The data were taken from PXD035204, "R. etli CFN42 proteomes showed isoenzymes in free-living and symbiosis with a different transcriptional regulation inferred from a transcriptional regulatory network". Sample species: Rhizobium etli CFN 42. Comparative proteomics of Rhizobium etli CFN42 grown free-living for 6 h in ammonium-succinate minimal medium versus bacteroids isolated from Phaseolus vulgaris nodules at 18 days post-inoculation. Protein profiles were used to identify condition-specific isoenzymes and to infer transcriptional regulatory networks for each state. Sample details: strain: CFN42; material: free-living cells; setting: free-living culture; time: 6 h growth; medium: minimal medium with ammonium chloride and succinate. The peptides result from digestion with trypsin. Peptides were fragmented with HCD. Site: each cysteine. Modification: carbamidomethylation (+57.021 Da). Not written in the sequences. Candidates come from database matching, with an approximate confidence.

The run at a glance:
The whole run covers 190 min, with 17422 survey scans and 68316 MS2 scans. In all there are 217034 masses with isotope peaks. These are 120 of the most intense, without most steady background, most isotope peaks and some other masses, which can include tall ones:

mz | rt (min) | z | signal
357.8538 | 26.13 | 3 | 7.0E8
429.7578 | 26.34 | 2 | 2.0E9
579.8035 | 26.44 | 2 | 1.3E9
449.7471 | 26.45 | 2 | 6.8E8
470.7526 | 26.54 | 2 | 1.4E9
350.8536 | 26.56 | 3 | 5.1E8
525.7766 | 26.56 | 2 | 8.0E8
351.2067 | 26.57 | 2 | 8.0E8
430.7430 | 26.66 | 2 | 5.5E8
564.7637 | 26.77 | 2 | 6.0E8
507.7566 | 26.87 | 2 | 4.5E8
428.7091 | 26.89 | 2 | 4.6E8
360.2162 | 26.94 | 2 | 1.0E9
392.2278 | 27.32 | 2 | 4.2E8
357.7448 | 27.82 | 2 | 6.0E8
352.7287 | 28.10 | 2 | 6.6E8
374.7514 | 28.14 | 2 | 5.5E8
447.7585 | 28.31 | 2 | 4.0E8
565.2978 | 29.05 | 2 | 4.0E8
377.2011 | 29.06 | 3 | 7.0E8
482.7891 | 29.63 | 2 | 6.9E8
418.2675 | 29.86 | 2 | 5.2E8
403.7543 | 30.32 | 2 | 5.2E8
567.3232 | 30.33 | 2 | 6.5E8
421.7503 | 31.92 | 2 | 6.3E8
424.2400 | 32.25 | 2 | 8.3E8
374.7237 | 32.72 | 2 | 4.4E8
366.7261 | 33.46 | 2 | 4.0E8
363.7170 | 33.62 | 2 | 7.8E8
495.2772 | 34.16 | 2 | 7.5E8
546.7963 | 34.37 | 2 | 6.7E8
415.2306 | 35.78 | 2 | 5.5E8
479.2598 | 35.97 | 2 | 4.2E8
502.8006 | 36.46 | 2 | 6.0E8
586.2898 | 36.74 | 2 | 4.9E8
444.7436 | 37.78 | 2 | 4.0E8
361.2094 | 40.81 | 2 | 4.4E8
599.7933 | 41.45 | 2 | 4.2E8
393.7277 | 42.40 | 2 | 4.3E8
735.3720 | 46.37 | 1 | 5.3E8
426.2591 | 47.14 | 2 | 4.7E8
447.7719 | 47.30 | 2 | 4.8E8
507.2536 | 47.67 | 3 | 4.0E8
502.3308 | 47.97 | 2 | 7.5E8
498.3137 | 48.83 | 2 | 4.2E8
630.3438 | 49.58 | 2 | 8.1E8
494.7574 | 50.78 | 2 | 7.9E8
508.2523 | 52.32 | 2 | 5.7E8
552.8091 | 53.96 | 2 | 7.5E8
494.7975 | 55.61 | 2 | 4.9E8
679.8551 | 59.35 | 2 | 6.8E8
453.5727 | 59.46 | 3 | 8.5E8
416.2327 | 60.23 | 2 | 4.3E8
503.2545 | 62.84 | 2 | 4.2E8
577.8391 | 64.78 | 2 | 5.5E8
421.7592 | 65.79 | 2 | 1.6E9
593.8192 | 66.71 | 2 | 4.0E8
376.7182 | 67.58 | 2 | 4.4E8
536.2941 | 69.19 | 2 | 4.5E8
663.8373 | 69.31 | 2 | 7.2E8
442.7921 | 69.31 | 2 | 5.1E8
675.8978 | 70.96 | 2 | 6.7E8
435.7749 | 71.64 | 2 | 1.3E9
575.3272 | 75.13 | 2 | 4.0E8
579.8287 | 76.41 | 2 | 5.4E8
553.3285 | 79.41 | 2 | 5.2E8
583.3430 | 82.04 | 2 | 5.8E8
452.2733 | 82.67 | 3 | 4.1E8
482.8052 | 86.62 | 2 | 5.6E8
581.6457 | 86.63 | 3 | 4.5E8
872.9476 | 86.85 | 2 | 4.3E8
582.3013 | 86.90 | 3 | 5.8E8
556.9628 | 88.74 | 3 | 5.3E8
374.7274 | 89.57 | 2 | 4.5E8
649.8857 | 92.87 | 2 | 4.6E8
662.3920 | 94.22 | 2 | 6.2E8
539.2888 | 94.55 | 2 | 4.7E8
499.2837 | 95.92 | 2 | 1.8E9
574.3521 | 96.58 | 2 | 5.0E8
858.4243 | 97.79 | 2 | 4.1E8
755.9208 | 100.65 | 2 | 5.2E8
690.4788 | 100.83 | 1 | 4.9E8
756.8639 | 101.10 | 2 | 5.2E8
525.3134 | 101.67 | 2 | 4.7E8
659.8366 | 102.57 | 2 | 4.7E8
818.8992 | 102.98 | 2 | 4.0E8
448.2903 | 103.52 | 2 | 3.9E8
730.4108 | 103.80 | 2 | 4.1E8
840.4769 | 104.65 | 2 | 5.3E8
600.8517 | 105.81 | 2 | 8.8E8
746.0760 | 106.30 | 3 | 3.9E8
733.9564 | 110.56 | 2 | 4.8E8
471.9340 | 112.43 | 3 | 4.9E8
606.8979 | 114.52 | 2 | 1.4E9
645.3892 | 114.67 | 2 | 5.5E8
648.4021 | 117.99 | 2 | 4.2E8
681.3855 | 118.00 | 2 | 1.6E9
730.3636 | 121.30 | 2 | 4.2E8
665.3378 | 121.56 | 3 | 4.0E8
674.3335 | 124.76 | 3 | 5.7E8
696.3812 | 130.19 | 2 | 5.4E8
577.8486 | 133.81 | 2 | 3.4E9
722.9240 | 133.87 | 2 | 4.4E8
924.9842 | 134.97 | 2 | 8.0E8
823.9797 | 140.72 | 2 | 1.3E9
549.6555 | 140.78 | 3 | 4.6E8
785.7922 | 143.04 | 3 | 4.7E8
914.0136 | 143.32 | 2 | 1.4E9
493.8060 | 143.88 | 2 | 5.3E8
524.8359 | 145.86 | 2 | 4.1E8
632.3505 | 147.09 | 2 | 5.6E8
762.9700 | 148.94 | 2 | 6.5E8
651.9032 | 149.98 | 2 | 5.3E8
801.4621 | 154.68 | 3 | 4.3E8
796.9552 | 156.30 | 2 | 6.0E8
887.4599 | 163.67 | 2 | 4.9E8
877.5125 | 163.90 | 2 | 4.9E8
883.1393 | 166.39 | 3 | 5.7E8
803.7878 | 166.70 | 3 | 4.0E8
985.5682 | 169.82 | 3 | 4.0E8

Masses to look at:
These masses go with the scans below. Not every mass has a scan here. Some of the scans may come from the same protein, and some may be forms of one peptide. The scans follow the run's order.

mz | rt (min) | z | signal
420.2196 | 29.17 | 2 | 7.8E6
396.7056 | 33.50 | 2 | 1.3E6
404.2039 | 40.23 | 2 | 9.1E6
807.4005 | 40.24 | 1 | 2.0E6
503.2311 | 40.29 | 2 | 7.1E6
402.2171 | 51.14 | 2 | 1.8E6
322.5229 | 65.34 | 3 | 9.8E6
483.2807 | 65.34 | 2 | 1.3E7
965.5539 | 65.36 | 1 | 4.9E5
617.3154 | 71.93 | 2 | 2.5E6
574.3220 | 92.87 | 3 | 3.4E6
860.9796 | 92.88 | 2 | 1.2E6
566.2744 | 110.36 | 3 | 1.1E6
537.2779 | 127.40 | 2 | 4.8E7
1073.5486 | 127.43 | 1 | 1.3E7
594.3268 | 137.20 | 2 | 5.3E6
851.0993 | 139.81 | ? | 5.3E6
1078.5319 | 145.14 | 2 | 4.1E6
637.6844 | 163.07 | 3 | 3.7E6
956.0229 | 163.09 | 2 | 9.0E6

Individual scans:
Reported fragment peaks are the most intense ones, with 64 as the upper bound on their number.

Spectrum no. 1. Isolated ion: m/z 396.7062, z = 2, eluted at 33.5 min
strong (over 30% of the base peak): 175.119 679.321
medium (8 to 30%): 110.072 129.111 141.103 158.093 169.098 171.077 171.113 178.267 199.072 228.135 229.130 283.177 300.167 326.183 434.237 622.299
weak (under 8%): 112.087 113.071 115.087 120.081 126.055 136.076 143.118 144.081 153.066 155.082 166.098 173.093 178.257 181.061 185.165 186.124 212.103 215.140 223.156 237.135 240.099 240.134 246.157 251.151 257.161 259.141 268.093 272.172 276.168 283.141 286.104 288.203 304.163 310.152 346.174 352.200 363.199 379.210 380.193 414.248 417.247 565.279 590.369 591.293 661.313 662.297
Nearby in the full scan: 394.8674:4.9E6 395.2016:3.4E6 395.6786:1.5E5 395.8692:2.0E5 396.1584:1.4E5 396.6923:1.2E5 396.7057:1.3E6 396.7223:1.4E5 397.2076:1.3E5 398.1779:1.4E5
Proposed sequence: IGGMASTR (very high)
Protein: D-lactate dehydrogenase (cytochrome) (dld, Q2K6G3)
Interpreted peaks: Imm-R-NH3 at 112.087, a2 at 143.118, y1-NH3 at 158.093, b2 at 171.113, y1 at 175.119, b3 at 228.135, y2-NH3 at 259.141, y2 at 276.168, y5^2+ at 283.141, y3-NH3 at 346.174, y3 at 363.199, y4 at 434.237, y5 at 565.279, y6 at 622.299, y7-H2O at 661.313, y7-NH3 at 662.297, y7 at 679.321

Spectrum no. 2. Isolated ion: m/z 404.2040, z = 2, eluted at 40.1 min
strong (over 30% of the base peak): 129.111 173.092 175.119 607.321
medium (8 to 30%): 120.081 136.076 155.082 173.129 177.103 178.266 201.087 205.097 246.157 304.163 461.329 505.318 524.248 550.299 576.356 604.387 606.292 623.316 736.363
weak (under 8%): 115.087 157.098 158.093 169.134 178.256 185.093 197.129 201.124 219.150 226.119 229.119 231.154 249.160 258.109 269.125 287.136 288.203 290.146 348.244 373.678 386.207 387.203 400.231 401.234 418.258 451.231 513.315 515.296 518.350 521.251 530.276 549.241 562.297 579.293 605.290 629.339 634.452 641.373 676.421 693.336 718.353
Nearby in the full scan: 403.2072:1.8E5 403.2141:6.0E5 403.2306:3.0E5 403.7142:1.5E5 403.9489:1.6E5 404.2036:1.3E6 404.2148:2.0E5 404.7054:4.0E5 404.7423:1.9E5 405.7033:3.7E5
Proposed sequence: AEGFVER (high)
Protein: D-lactate dehydrogenase (cytochrome) (dld, Q2K6G3)
Interpreted peaks: Imm-F at 120.081, y1-NH3 at 158.093, a2 at 173.092, y1 at 175.119, int. GF-CO at 177.103, b2 at 201.087, int. VE-CO at 201.124, int. GF at 205.097, int. VE at 229.119, b3 at 258.109, y2-NH3 at 287.136, y2 at 304.163, y3-NH3 at 386.207, y4 at 550.299, y5 at 607.321, y6-H2O at 718.353, y6 at 736.363

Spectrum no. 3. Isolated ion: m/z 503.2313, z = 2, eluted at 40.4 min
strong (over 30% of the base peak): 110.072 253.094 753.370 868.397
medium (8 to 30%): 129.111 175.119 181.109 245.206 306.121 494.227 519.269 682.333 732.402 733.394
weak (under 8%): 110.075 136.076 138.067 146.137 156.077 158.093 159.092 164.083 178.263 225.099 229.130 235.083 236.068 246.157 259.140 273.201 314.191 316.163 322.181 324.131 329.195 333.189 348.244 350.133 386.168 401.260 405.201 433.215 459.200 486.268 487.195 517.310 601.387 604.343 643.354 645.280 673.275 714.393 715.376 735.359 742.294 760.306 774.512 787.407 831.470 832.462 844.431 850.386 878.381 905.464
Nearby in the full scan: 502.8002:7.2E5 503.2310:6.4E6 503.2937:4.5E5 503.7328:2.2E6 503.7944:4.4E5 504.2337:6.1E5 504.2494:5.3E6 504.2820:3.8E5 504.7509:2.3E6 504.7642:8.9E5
Proposed sequence: HDAYWSAR (very high)
Protein: D-lactate dehydrogenase (cytochrome) (dld, Q2K6G3)
Interpreted peaks: Imm-H at 110.072, Imm-Y at 136.076, y1-NH3 at 158.093, Imm-W at 159.092, y1 at 175.119, a2 at 225.099, y2-NH3 at 229.130, b2-H2O at 235.083, y2 at 246.157, b2 at 253.094, b3-H2O at 306.121, y3-NH3 at 316.163, b3 at 324.131, y3 at 333.189, int. DAY at 350.133, a4 at 459.200, b4 at 487.195, precursor-H2O^2+ at 494.227, y4 at 519.269, a5 at 645.280, b5 at 673.275, y5 at 682.333, y6-H2O at 735.359, b6-H2O at 742.294, y6 at 753.370, b6 at 760.306, y7-H2O at 850.386, y7 at 868.397

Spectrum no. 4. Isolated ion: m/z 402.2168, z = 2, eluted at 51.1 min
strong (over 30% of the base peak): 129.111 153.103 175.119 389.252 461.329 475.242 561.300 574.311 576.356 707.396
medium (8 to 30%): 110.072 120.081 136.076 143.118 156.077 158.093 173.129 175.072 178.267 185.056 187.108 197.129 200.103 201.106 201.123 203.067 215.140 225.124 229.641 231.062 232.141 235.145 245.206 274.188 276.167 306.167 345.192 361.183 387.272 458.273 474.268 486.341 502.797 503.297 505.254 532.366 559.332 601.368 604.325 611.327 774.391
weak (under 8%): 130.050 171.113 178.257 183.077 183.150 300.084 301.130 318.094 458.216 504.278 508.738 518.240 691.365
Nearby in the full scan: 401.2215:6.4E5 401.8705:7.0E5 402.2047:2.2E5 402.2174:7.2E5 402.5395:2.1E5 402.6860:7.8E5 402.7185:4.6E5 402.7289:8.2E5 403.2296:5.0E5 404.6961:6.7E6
Proposed sequence: DSDVLVR (moderate)
Protein: Probable zinc-binding oxidoreductase protein (RHE_CH00460, Q2KD05), if the peptide is right
Interpreted peaks: y1-NH3 at 158.093, a2 at 175.072, y1 at 175.119, b2-H2O at 185.056, b2 at 203.067, y2 at 274.188, b3-H2O at 300.084, b3 at 318.094, y3 at 387.272, y4 at 486.341, y5 at 601.368

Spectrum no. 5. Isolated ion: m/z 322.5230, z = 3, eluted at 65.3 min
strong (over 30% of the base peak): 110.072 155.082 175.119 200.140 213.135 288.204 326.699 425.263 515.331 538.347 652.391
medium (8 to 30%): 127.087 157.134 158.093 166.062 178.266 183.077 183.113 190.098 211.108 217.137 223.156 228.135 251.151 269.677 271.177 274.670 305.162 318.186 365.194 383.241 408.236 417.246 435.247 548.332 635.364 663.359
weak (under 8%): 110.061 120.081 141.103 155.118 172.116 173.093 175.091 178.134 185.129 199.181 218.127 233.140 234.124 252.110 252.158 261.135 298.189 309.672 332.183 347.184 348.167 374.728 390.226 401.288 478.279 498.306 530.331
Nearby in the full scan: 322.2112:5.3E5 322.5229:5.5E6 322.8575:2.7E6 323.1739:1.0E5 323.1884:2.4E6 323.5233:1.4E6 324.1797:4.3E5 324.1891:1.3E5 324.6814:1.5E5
Proposed sequence: EALNIHLR (very high)
Protein: D-lactate dehydrogenase (cytochrome) (dld, Q2K6G3)
Interpreted peaks: Imm-H at 110.072, int. AL-CO at 157.134, y1-NH3 at 158.093, a2 at 173.093, y1 at 175.119, b2-H2O at 183.077, int. AL at 185.129, int. LN-CO at 200.140, y3^2+ at 213.135, int. IH-CO at 223.156, int. LN at 228.135, int. IH at 251.151, y4^2+ at 269.677, y2-NH3 at 271.177, y2 at 288.204, y5-NH3^2+ at 318.186, y5^2+ at 326.699, int. NIH at 365.194, y6-NH3^2+ at 374.728, y6^2+ at 383.241, y3-NH3 at 408.236, y3 at 425.263, int. LNIH at 478.279, y4 at 538.347, y5-NH3 at 635.364, y5 at 652.391

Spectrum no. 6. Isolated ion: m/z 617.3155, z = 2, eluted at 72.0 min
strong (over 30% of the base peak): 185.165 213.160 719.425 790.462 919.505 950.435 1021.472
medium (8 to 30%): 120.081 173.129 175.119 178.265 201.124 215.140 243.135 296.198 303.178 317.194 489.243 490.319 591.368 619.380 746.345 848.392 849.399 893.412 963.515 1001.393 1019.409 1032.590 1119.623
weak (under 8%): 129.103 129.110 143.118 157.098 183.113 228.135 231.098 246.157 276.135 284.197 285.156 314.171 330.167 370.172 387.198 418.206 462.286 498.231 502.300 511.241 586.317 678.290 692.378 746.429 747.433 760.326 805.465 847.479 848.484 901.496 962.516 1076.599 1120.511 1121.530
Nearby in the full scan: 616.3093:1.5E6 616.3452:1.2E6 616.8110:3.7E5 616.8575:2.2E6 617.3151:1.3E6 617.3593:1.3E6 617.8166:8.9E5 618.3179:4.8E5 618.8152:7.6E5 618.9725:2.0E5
Proposed sequence: IVAGFEQADAGR (very high)
Protein: Iron(III) ABC transporter, ATP-binding protein (sfuC, Q2K2Y4)
Interpreted peaks: Imm-F at 120.081, y1 at 175.119, a2 at 185.165, b2 at 213.160, int. VAG at 228.135, int. AGF at 276.135, b3 at 284.197, y3 at 303.178, y4 at 418.206, y5 at 489.243, y10^2+ at 511.241, y7 at 746.345, y8 at 893.412, y9 at 950.435, y10 at 1021.472

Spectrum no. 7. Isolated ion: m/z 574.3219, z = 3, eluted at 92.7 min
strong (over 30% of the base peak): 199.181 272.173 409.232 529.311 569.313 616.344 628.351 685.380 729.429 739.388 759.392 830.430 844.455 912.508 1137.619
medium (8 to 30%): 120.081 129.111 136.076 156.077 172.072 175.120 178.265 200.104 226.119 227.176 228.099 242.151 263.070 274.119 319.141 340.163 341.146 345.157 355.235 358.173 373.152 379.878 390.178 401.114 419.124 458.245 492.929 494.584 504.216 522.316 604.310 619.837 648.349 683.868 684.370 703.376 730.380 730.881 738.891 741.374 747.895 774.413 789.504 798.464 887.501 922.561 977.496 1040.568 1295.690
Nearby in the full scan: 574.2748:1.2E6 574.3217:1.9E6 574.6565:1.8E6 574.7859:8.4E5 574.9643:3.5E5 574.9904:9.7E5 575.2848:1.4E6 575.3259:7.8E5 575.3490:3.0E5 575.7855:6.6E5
Proposed sequence: LIQAGTPQNLYLHPR (very high)
Protein: Iron(III) ABC transporter, ATP-binding protein (sfuC, Q2K2Y4)
Interpreted peaks: Imm-Y at 136.076, y1 at 175.120, a2 at 199.181, int. QA at 200.104, int. PQ at 226.119, b2 at 227.176, int. IQ at 242.151, y2 at 272.173, int. PQN at 340.163, b3 at 355.235, int. QAGT at 358.173, y3 at 409.232, y4 at 522.316, y9^2+ at 569.313, y10^2+ at 619.837, y11^2+ at 648.349, y12^2+ at 683.868, y12^2+ isotope at 684.370, y5 at 685.380, y13-H2O^2+ at 738.891, y13-NH3^2+ at 739.388, y13^2+ at 747.895, y6 at 798.464, y7 at 912.508, y8 at 1040.568, y9 at 1137.619, y11 at 1295.690

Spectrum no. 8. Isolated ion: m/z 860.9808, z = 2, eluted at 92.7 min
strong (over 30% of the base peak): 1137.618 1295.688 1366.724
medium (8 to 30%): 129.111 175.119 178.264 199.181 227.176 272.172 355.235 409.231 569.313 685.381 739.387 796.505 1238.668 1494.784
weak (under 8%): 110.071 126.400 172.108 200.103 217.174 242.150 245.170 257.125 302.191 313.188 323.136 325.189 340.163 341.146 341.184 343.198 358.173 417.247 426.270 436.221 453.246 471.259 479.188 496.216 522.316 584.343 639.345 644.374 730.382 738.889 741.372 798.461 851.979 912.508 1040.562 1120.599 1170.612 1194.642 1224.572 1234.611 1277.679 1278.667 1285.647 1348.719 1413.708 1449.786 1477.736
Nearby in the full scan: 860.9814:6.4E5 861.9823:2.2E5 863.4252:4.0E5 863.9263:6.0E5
The same neutral mass as scan 7, at another charge and at about the same time. Recurring here: that scan's y4, y5, y6, y7, y8, y9, y9^2+ and y11.
Proposed sequence: LIQAGTPQNLYLHPR (very high)
Protein: Iron(III) ABC transporter, ATP-binding protein (sfuC, Q2K2Y4)
Interpreted peaks: Imm-H at 110.071, int. QA-CO at 172.108, y1 at 175.119, a2 at 199.181, int. QA at 200.103, b2 at 227.176, int. IQ at 242.150, int. QAG at 257.125, y2 at 272.172, int. IQA at 313.188, int. PQN at 340.163, b3 at 355.235, int. QAGT at 358.173, y3 at 409.231, b4 at 426.270, int. PQNL at 453.246, y4 at 522.316, y9^2+ at 569.313, b6 at 584.343, y11-H2O^2+ at 639.345, y5 at 685.381, y13-H2O^2+ at 738.889, y13-NH3^2+ at 739.387, y6 at 798.461, precursor-H2O^2+ at 851.979, y7 at 912.508, y8 at 1040.562, y9-NH3 at 1120.599, y9 at 1137.618, y10 at 1238.668, y11-H2O at 1277.679, y11-NH3 at 1278.667, y11 at 1295.688, y12-H2O at 1348.719, y12 at 1366.724, b13 at 1449.786, y13 at 1494.784

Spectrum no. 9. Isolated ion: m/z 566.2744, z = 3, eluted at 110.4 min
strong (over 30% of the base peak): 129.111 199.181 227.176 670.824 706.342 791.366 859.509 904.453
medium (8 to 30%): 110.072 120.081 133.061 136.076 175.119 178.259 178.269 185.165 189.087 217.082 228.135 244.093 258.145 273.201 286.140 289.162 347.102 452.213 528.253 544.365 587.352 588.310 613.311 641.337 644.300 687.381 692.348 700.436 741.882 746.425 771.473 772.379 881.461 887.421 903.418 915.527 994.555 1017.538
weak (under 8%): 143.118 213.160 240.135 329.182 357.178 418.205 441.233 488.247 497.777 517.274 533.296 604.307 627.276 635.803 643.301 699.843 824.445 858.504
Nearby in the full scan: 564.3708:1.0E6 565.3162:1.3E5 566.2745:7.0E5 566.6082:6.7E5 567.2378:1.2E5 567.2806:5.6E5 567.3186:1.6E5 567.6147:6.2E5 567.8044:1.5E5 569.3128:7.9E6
Proposed sequence: N[+0.9840]GLADCALGHVAVEGGR (high)
Protein: Iron(III) ABC transporter, ATP-binding protein (sfuC, Q2K2Y4)
Interpreted peaks: Imm-H at 110.072, y1 at 175.119, int. EGG at 244.093, a3 at 258.145, b3 at 286.140, y3 at 289.162, a4 at 329.182, int. ADC at 347.102, b4 at 357.178, y4 at 418.205, y9^2+ at 441.233, y10^2+ at 497.777, y5 at 517.274, y11^2+ at 533.296, y6 at 588.310, y12-H2O^2+ at 604.307, y12^2+ at 613.311, y13^2+ at 670.824, y7 at 687.381, y14^2+ at 706.342, y8 at 824.445, y9 at 881.461

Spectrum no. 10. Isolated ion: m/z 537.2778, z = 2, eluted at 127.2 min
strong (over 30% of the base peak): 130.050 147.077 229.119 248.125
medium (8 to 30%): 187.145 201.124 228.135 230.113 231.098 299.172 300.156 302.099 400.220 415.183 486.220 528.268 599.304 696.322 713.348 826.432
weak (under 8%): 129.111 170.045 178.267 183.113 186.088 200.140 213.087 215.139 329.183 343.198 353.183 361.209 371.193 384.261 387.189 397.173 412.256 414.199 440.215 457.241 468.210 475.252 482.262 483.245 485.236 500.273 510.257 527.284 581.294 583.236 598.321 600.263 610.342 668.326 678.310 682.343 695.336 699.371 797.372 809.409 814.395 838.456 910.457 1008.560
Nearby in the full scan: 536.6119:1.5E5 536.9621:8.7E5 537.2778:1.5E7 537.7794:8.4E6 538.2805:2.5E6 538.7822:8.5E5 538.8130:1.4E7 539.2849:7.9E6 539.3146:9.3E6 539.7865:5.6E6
Proposed sequence: LDADLANITQ (very high)
Protein: Pseudoazurin (azuPf, Q2JYD7)
Interpreted peaks: y1-NH3 at 130.050, y1 at 147.077, int. AN at 186.088, int. IT-CO at 187.145, int. NI-CO at 200.140, a2 at 201.124, int. IT at 215.139, int. NI at 228.135, b2 at 229.119, y2-H2O at 230.113, y2-NH3 at 231.098, y2 at 248.125, int. LAN at 299.172, b3 at 300.156, int. DAD at 302.099, int. NIT at 329.183, y3-H2O at 343.198, y3 at 361.209, int. ADLA at 371.193, a4 at 387.189, b4-H2O at 397.173, int. ANIT at 400.220, int. LANI at 412.256, int. DLAN at 414.199, b4 at 415.183, y4-H2O at 457.241, y4 at 475.252, a5 at 500.273, b5-H2O at 510.257, b5 at 528.268, b6-H2O at 581.294, b6 at 599.304, b7-H2O at 695.336, b7-NH3 at 696.322, b7 at 713.348, b8-NH3 at 809.409, b8 at 826.432, b9-NH3 at 910.457

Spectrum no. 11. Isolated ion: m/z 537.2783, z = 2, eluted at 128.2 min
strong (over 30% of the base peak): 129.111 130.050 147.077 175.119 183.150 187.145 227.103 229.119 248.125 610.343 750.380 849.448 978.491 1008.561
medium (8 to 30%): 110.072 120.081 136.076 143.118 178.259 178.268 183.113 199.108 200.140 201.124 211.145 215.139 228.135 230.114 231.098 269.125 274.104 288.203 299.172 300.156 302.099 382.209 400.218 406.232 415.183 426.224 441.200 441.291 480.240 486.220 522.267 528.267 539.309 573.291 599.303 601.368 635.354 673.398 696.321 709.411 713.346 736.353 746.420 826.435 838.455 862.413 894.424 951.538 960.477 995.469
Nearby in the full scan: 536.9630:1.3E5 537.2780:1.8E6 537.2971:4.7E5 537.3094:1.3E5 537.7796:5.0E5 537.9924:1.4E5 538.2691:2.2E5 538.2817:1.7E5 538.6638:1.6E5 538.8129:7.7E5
Same precursor as scan 10. The peaks in common include scan 10's b3, b4, b5, b6, b7, b8, y1 and y2.
Proposed sequence: LDADLANITQ (very high)
Protein: Pseudoazurin (azuPf, Q2JYD7)
Interpreted peaks: y1-NH3 at 130.050, y1 at 147.077, a2 at 201.124, b2 at 229.119, y2-H2O at 230.114, y2-NH3 at 231.098, y2 at 248.125, int. LAN at 299.172, b3 at 300.156, int. DAD at 302.099, int. ANIT at 400.218, b4 at 415.183, b5 at 528.267, b6 at 599.303, b7-NH3 at 696.321, b7 at 713.346, b8 at 826.435

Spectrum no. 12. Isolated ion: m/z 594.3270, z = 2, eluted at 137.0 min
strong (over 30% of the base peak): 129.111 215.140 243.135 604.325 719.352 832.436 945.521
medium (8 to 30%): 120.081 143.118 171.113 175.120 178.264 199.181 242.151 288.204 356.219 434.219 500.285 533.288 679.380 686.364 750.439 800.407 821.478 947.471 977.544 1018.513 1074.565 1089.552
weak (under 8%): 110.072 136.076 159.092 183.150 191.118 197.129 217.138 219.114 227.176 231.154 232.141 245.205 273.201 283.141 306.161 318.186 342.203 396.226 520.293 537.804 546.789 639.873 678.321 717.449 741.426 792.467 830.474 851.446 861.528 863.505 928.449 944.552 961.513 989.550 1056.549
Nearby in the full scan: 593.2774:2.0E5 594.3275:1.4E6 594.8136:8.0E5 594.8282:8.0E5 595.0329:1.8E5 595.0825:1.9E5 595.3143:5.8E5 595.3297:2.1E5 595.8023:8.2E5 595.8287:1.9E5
Proposed sequence: IELLDAVQMR (very high)
Protein: D-lactate dehydrogenase (cytochrome) (dld, Q2K6G3)
Interpreted peaks: int. AV-CO at 143.118, int. AV at 171.113, y1 at 175.120, int. LL-CO at 199.181, a2 at 215.140, int. LL at 227.176, b2 at 243.135, y2 at 306.161, int. LLD at 342.203, b3 at 356.219, y3 at 434.219, y4 at 533.288, y5 at 604.325, y6 at 719.352, y7 at 832.436, y8 at 945.521, y9-H2O at 1056.549, y9 at 1074.565

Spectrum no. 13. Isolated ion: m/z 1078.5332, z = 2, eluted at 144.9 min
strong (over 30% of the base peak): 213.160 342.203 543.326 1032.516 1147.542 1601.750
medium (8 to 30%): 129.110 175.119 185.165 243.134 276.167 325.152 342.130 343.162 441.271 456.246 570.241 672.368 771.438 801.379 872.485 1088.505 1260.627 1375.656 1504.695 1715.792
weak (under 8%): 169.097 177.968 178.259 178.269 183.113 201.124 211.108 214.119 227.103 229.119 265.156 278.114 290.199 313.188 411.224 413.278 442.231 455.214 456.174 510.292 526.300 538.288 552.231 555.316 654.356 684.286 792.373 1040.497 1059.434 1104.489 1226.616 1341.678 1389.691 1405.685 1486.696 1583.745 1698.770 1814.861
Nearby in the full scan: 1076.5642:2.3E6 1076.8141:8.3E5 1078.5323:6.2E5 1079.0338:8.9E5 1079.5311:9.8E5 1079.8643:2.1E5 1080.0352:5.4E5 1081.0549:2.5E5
Proposed sequence: VLEVNPEDLDCTVEPGITR (very high)
Protein: D-lactate dehydrogenase (cytochrome) (dld, Q2K6G3)
Interpreted peaks: y1 at 175.119, int. TV-H2O at 183.113, a2 at 185.165, int. TV at 201.124, int. EV-H2O at 211.108, b2 at 213.160, int. VN at 214.119, int. PE at 227.103, int. EV at 229.119, int. LE at 243.134, y2 at 276.167, int. EVN-H2O at 325.152, int. PED at 342.130, b3 at 342.203, int. EVN at 343.162, a4 at 413.278, b4 at 441.271, int. PEDL at 455.214, int. NPED at 456.174, int. LEVN at 456.246, y5-NH3 at 526.300, b5-NH3 at 538.288, y5 at 543.326, b5 at 555.316, int. PEDLD at 570.241, y6-H2O at 654.356, y6 at 672.368, y7 at 771.438, y14-H2O^2+ at 792.373, y14^2+ at 801.379, y8 at 872.485, y9 at 1032.516, y10 at 1147.542, y11 at 1260.627, y12 at 1375.656, y13-H2O at 1486.696, y13 at 1504.695, y14-H2O at 1583.745, y14 at 1601.750, y15-NH3 at 1698.770, y15 at 1715.792, y16 at 1814.861

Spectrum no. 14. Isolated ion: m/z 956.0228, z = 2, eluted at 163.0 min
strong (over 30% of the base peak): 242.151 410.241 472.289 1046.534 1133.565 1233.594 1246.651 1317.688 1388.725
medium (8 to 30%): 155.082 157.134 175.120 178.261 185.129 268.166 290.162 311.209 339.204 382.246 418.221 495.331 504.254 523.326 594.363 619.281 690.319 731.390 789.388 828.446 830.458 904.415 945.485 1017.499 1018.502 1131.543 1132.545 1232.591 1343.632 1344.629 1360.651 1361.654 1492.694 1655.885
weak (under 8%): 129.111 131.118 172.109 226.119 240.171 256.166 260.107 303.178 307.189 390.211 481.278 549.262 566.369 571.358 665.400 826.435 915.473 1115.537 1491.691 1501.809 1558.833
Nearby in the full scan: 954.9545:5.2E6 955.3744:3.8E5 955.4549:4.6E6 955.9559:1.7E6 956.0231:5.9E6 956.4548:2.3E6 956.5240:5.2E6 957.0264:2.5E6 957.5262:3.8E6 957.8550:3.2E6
Proposed sequence: ALAPGLAALSTDVCVPISR (very high)
Protein: D-lactate dehydrogenase (cytochrome) (dld, Q2K6G3)
Interpreted peaks: int. PG at 155.082, a2 at 157.134, y1 at 175.120, b2 at 185.129, int. APG at 226.119, int. GLA at 242.151, b3 at 256.166, int. VC at 260.107, int. PGL at 268.166, int. LAPG at 339.204, a5 at 382.246, b5 at 410.241, y4 at 472.289, a6 at 495.331, b6 at 523.326, a7 at 566.369, y5 at 571.358, b7 at 594.363, b8 at 665.400, y6 at 731.390, y16^2+ at 828.446, y7 at 830.458, y8 at 945.485, y9 at 1046.534, y10 at 1133.565, y11 at 1246.651, y12 at 1317.688, y13 at 1388.725, y14 at 1501.809, y15 at 1558.833, y16 at 1655.885

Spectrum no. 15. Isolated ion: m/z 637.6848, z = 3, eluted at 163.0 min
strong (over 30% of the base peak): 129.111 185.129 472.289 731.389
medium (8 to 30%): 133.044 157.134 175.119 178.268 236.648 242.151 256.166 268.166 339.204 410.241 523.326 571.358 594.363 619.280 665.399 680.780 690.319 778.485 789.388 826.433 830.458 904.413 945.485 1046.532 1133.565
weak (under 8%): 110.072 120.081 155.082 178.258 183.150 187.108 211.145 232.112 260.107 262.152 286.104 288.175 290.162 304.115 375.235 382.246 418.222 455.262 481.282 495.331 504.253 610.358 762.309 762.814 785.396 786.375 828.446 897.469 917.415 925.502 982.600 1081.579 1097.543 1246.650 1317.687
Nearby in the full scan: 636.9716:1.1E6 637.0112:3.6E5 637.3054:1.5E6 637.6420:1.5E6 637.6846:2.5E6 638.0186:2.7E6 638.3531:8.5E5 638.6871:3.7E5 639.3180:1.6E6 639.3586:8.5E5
Same neutral mass as scan 14, at another charge and at about the same time. The peaks in common include that scan's y6, y7, y8, y9, y10, y11, y12 and y16^2+.
Proposed sequence: ALAPGLAALSTDVCVPISR (very high)
Protein: D-lactate dehydrogenase (cytochrome) (dld, Q2K6G3)
Interpreted peaks: Imm-C(cam) at 133.044, int. PG at 155.082, a2 at 157.134, y1 at 175.119, int. PI-CO at 183.150, b2 at 185.129, int. PI at 211.145, int. VC-CO at 232.112, y4^2+ at 236.648, int. GLA at 242.151, b3 at 256.166, int. VC at 260.107, y2 at 262.152, int. PGL at 268.166, int. STD-H2O at 286.104, int. STD at 304.115, int. LAPG at 339.204, y3 at 375.235, a5 at 382.246, b5 at 410.241, y4-NH3 at 455.262, y4 at 472.289, a6 at 495.331, b6 at 523.326, y5 at 571.358, b7 at 594.363, b8 at 665.399, y6 at 731.389, b9 at 778.485, y16^2+ at 828.446, y7 at 830.458, y8 at 945.485, y9 at 1046.532, y10 at 1133.565, y11 at 1246.650, y12 at 1317.687

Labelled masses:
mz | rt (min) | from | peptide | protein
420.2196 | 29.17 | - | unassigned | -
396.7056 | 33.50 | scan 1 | IGGMASTR | dld
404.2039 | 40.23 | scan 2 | AEGFVER | dld
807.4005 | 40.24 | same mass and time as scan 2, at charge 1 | AEGFVER | dld
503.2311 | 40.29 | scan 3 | HDAYWSAR | dld
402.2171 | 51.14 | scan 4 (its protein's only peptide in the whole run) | DSDVLVR (uncertain) | Probable zinc-binding oxidoreductase protein (Q2KD05), if the peptide is right (rests on one peptide)
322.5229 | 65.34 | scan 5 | EALNIHLR | dld
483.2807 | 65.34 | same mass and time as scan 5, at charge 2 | EALNIHLR | dld
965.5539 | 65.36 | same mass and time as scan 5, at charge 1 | EALNIHLR | dld
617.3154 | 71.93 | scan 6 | IVAGFEQADAGR | sfuC
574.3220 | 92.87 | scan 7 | LIQAGTPQNLYLHPR | sfuC
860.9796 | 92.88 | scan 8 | LIQAGTPQNLYLHPR | sfuC
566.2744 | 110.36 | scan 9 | N[+0.9840]GLADCALGHVAVEGGR | sfuC
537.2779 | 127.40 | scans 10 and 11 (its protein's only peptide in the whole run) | LDADLANITQ | azuPf (rests on one peptide)
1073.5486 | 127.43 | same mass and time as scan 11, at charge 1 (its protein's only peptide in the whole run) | LDADLANITQ | azuPf (rests on one peptide)
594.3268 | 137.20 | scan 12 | IELLDAVQMR | dld
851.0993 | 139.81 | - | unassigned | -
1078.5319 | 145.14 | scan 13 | VLEVNPEDLDCTVEPGITR | dld
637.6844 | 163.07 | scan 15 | ALAPGLAALSTDVCVPISR | dld
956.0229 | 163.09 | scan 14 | ALAPGLAALSTDVCVPISR | dld

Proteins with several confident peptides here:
- Scans 1, 2, 3, 5, 12, 13, 14 and 15: 7 peptides of D-lactate dehydrogenase (cytochrome) (dld, Q2K6G3). These scans cover residues 109-135, 151-158, 260-269, 332-358 and 405-411 of its 468 residues.
- Scans 6, 7, 8 and 9: 3 peptides of Iron(III) ABC transporter, ATP-binding protein (sfuC, Q2K2Y4). These scans cover residues 48-59, 214-228 and 248-264 of its 345 residues.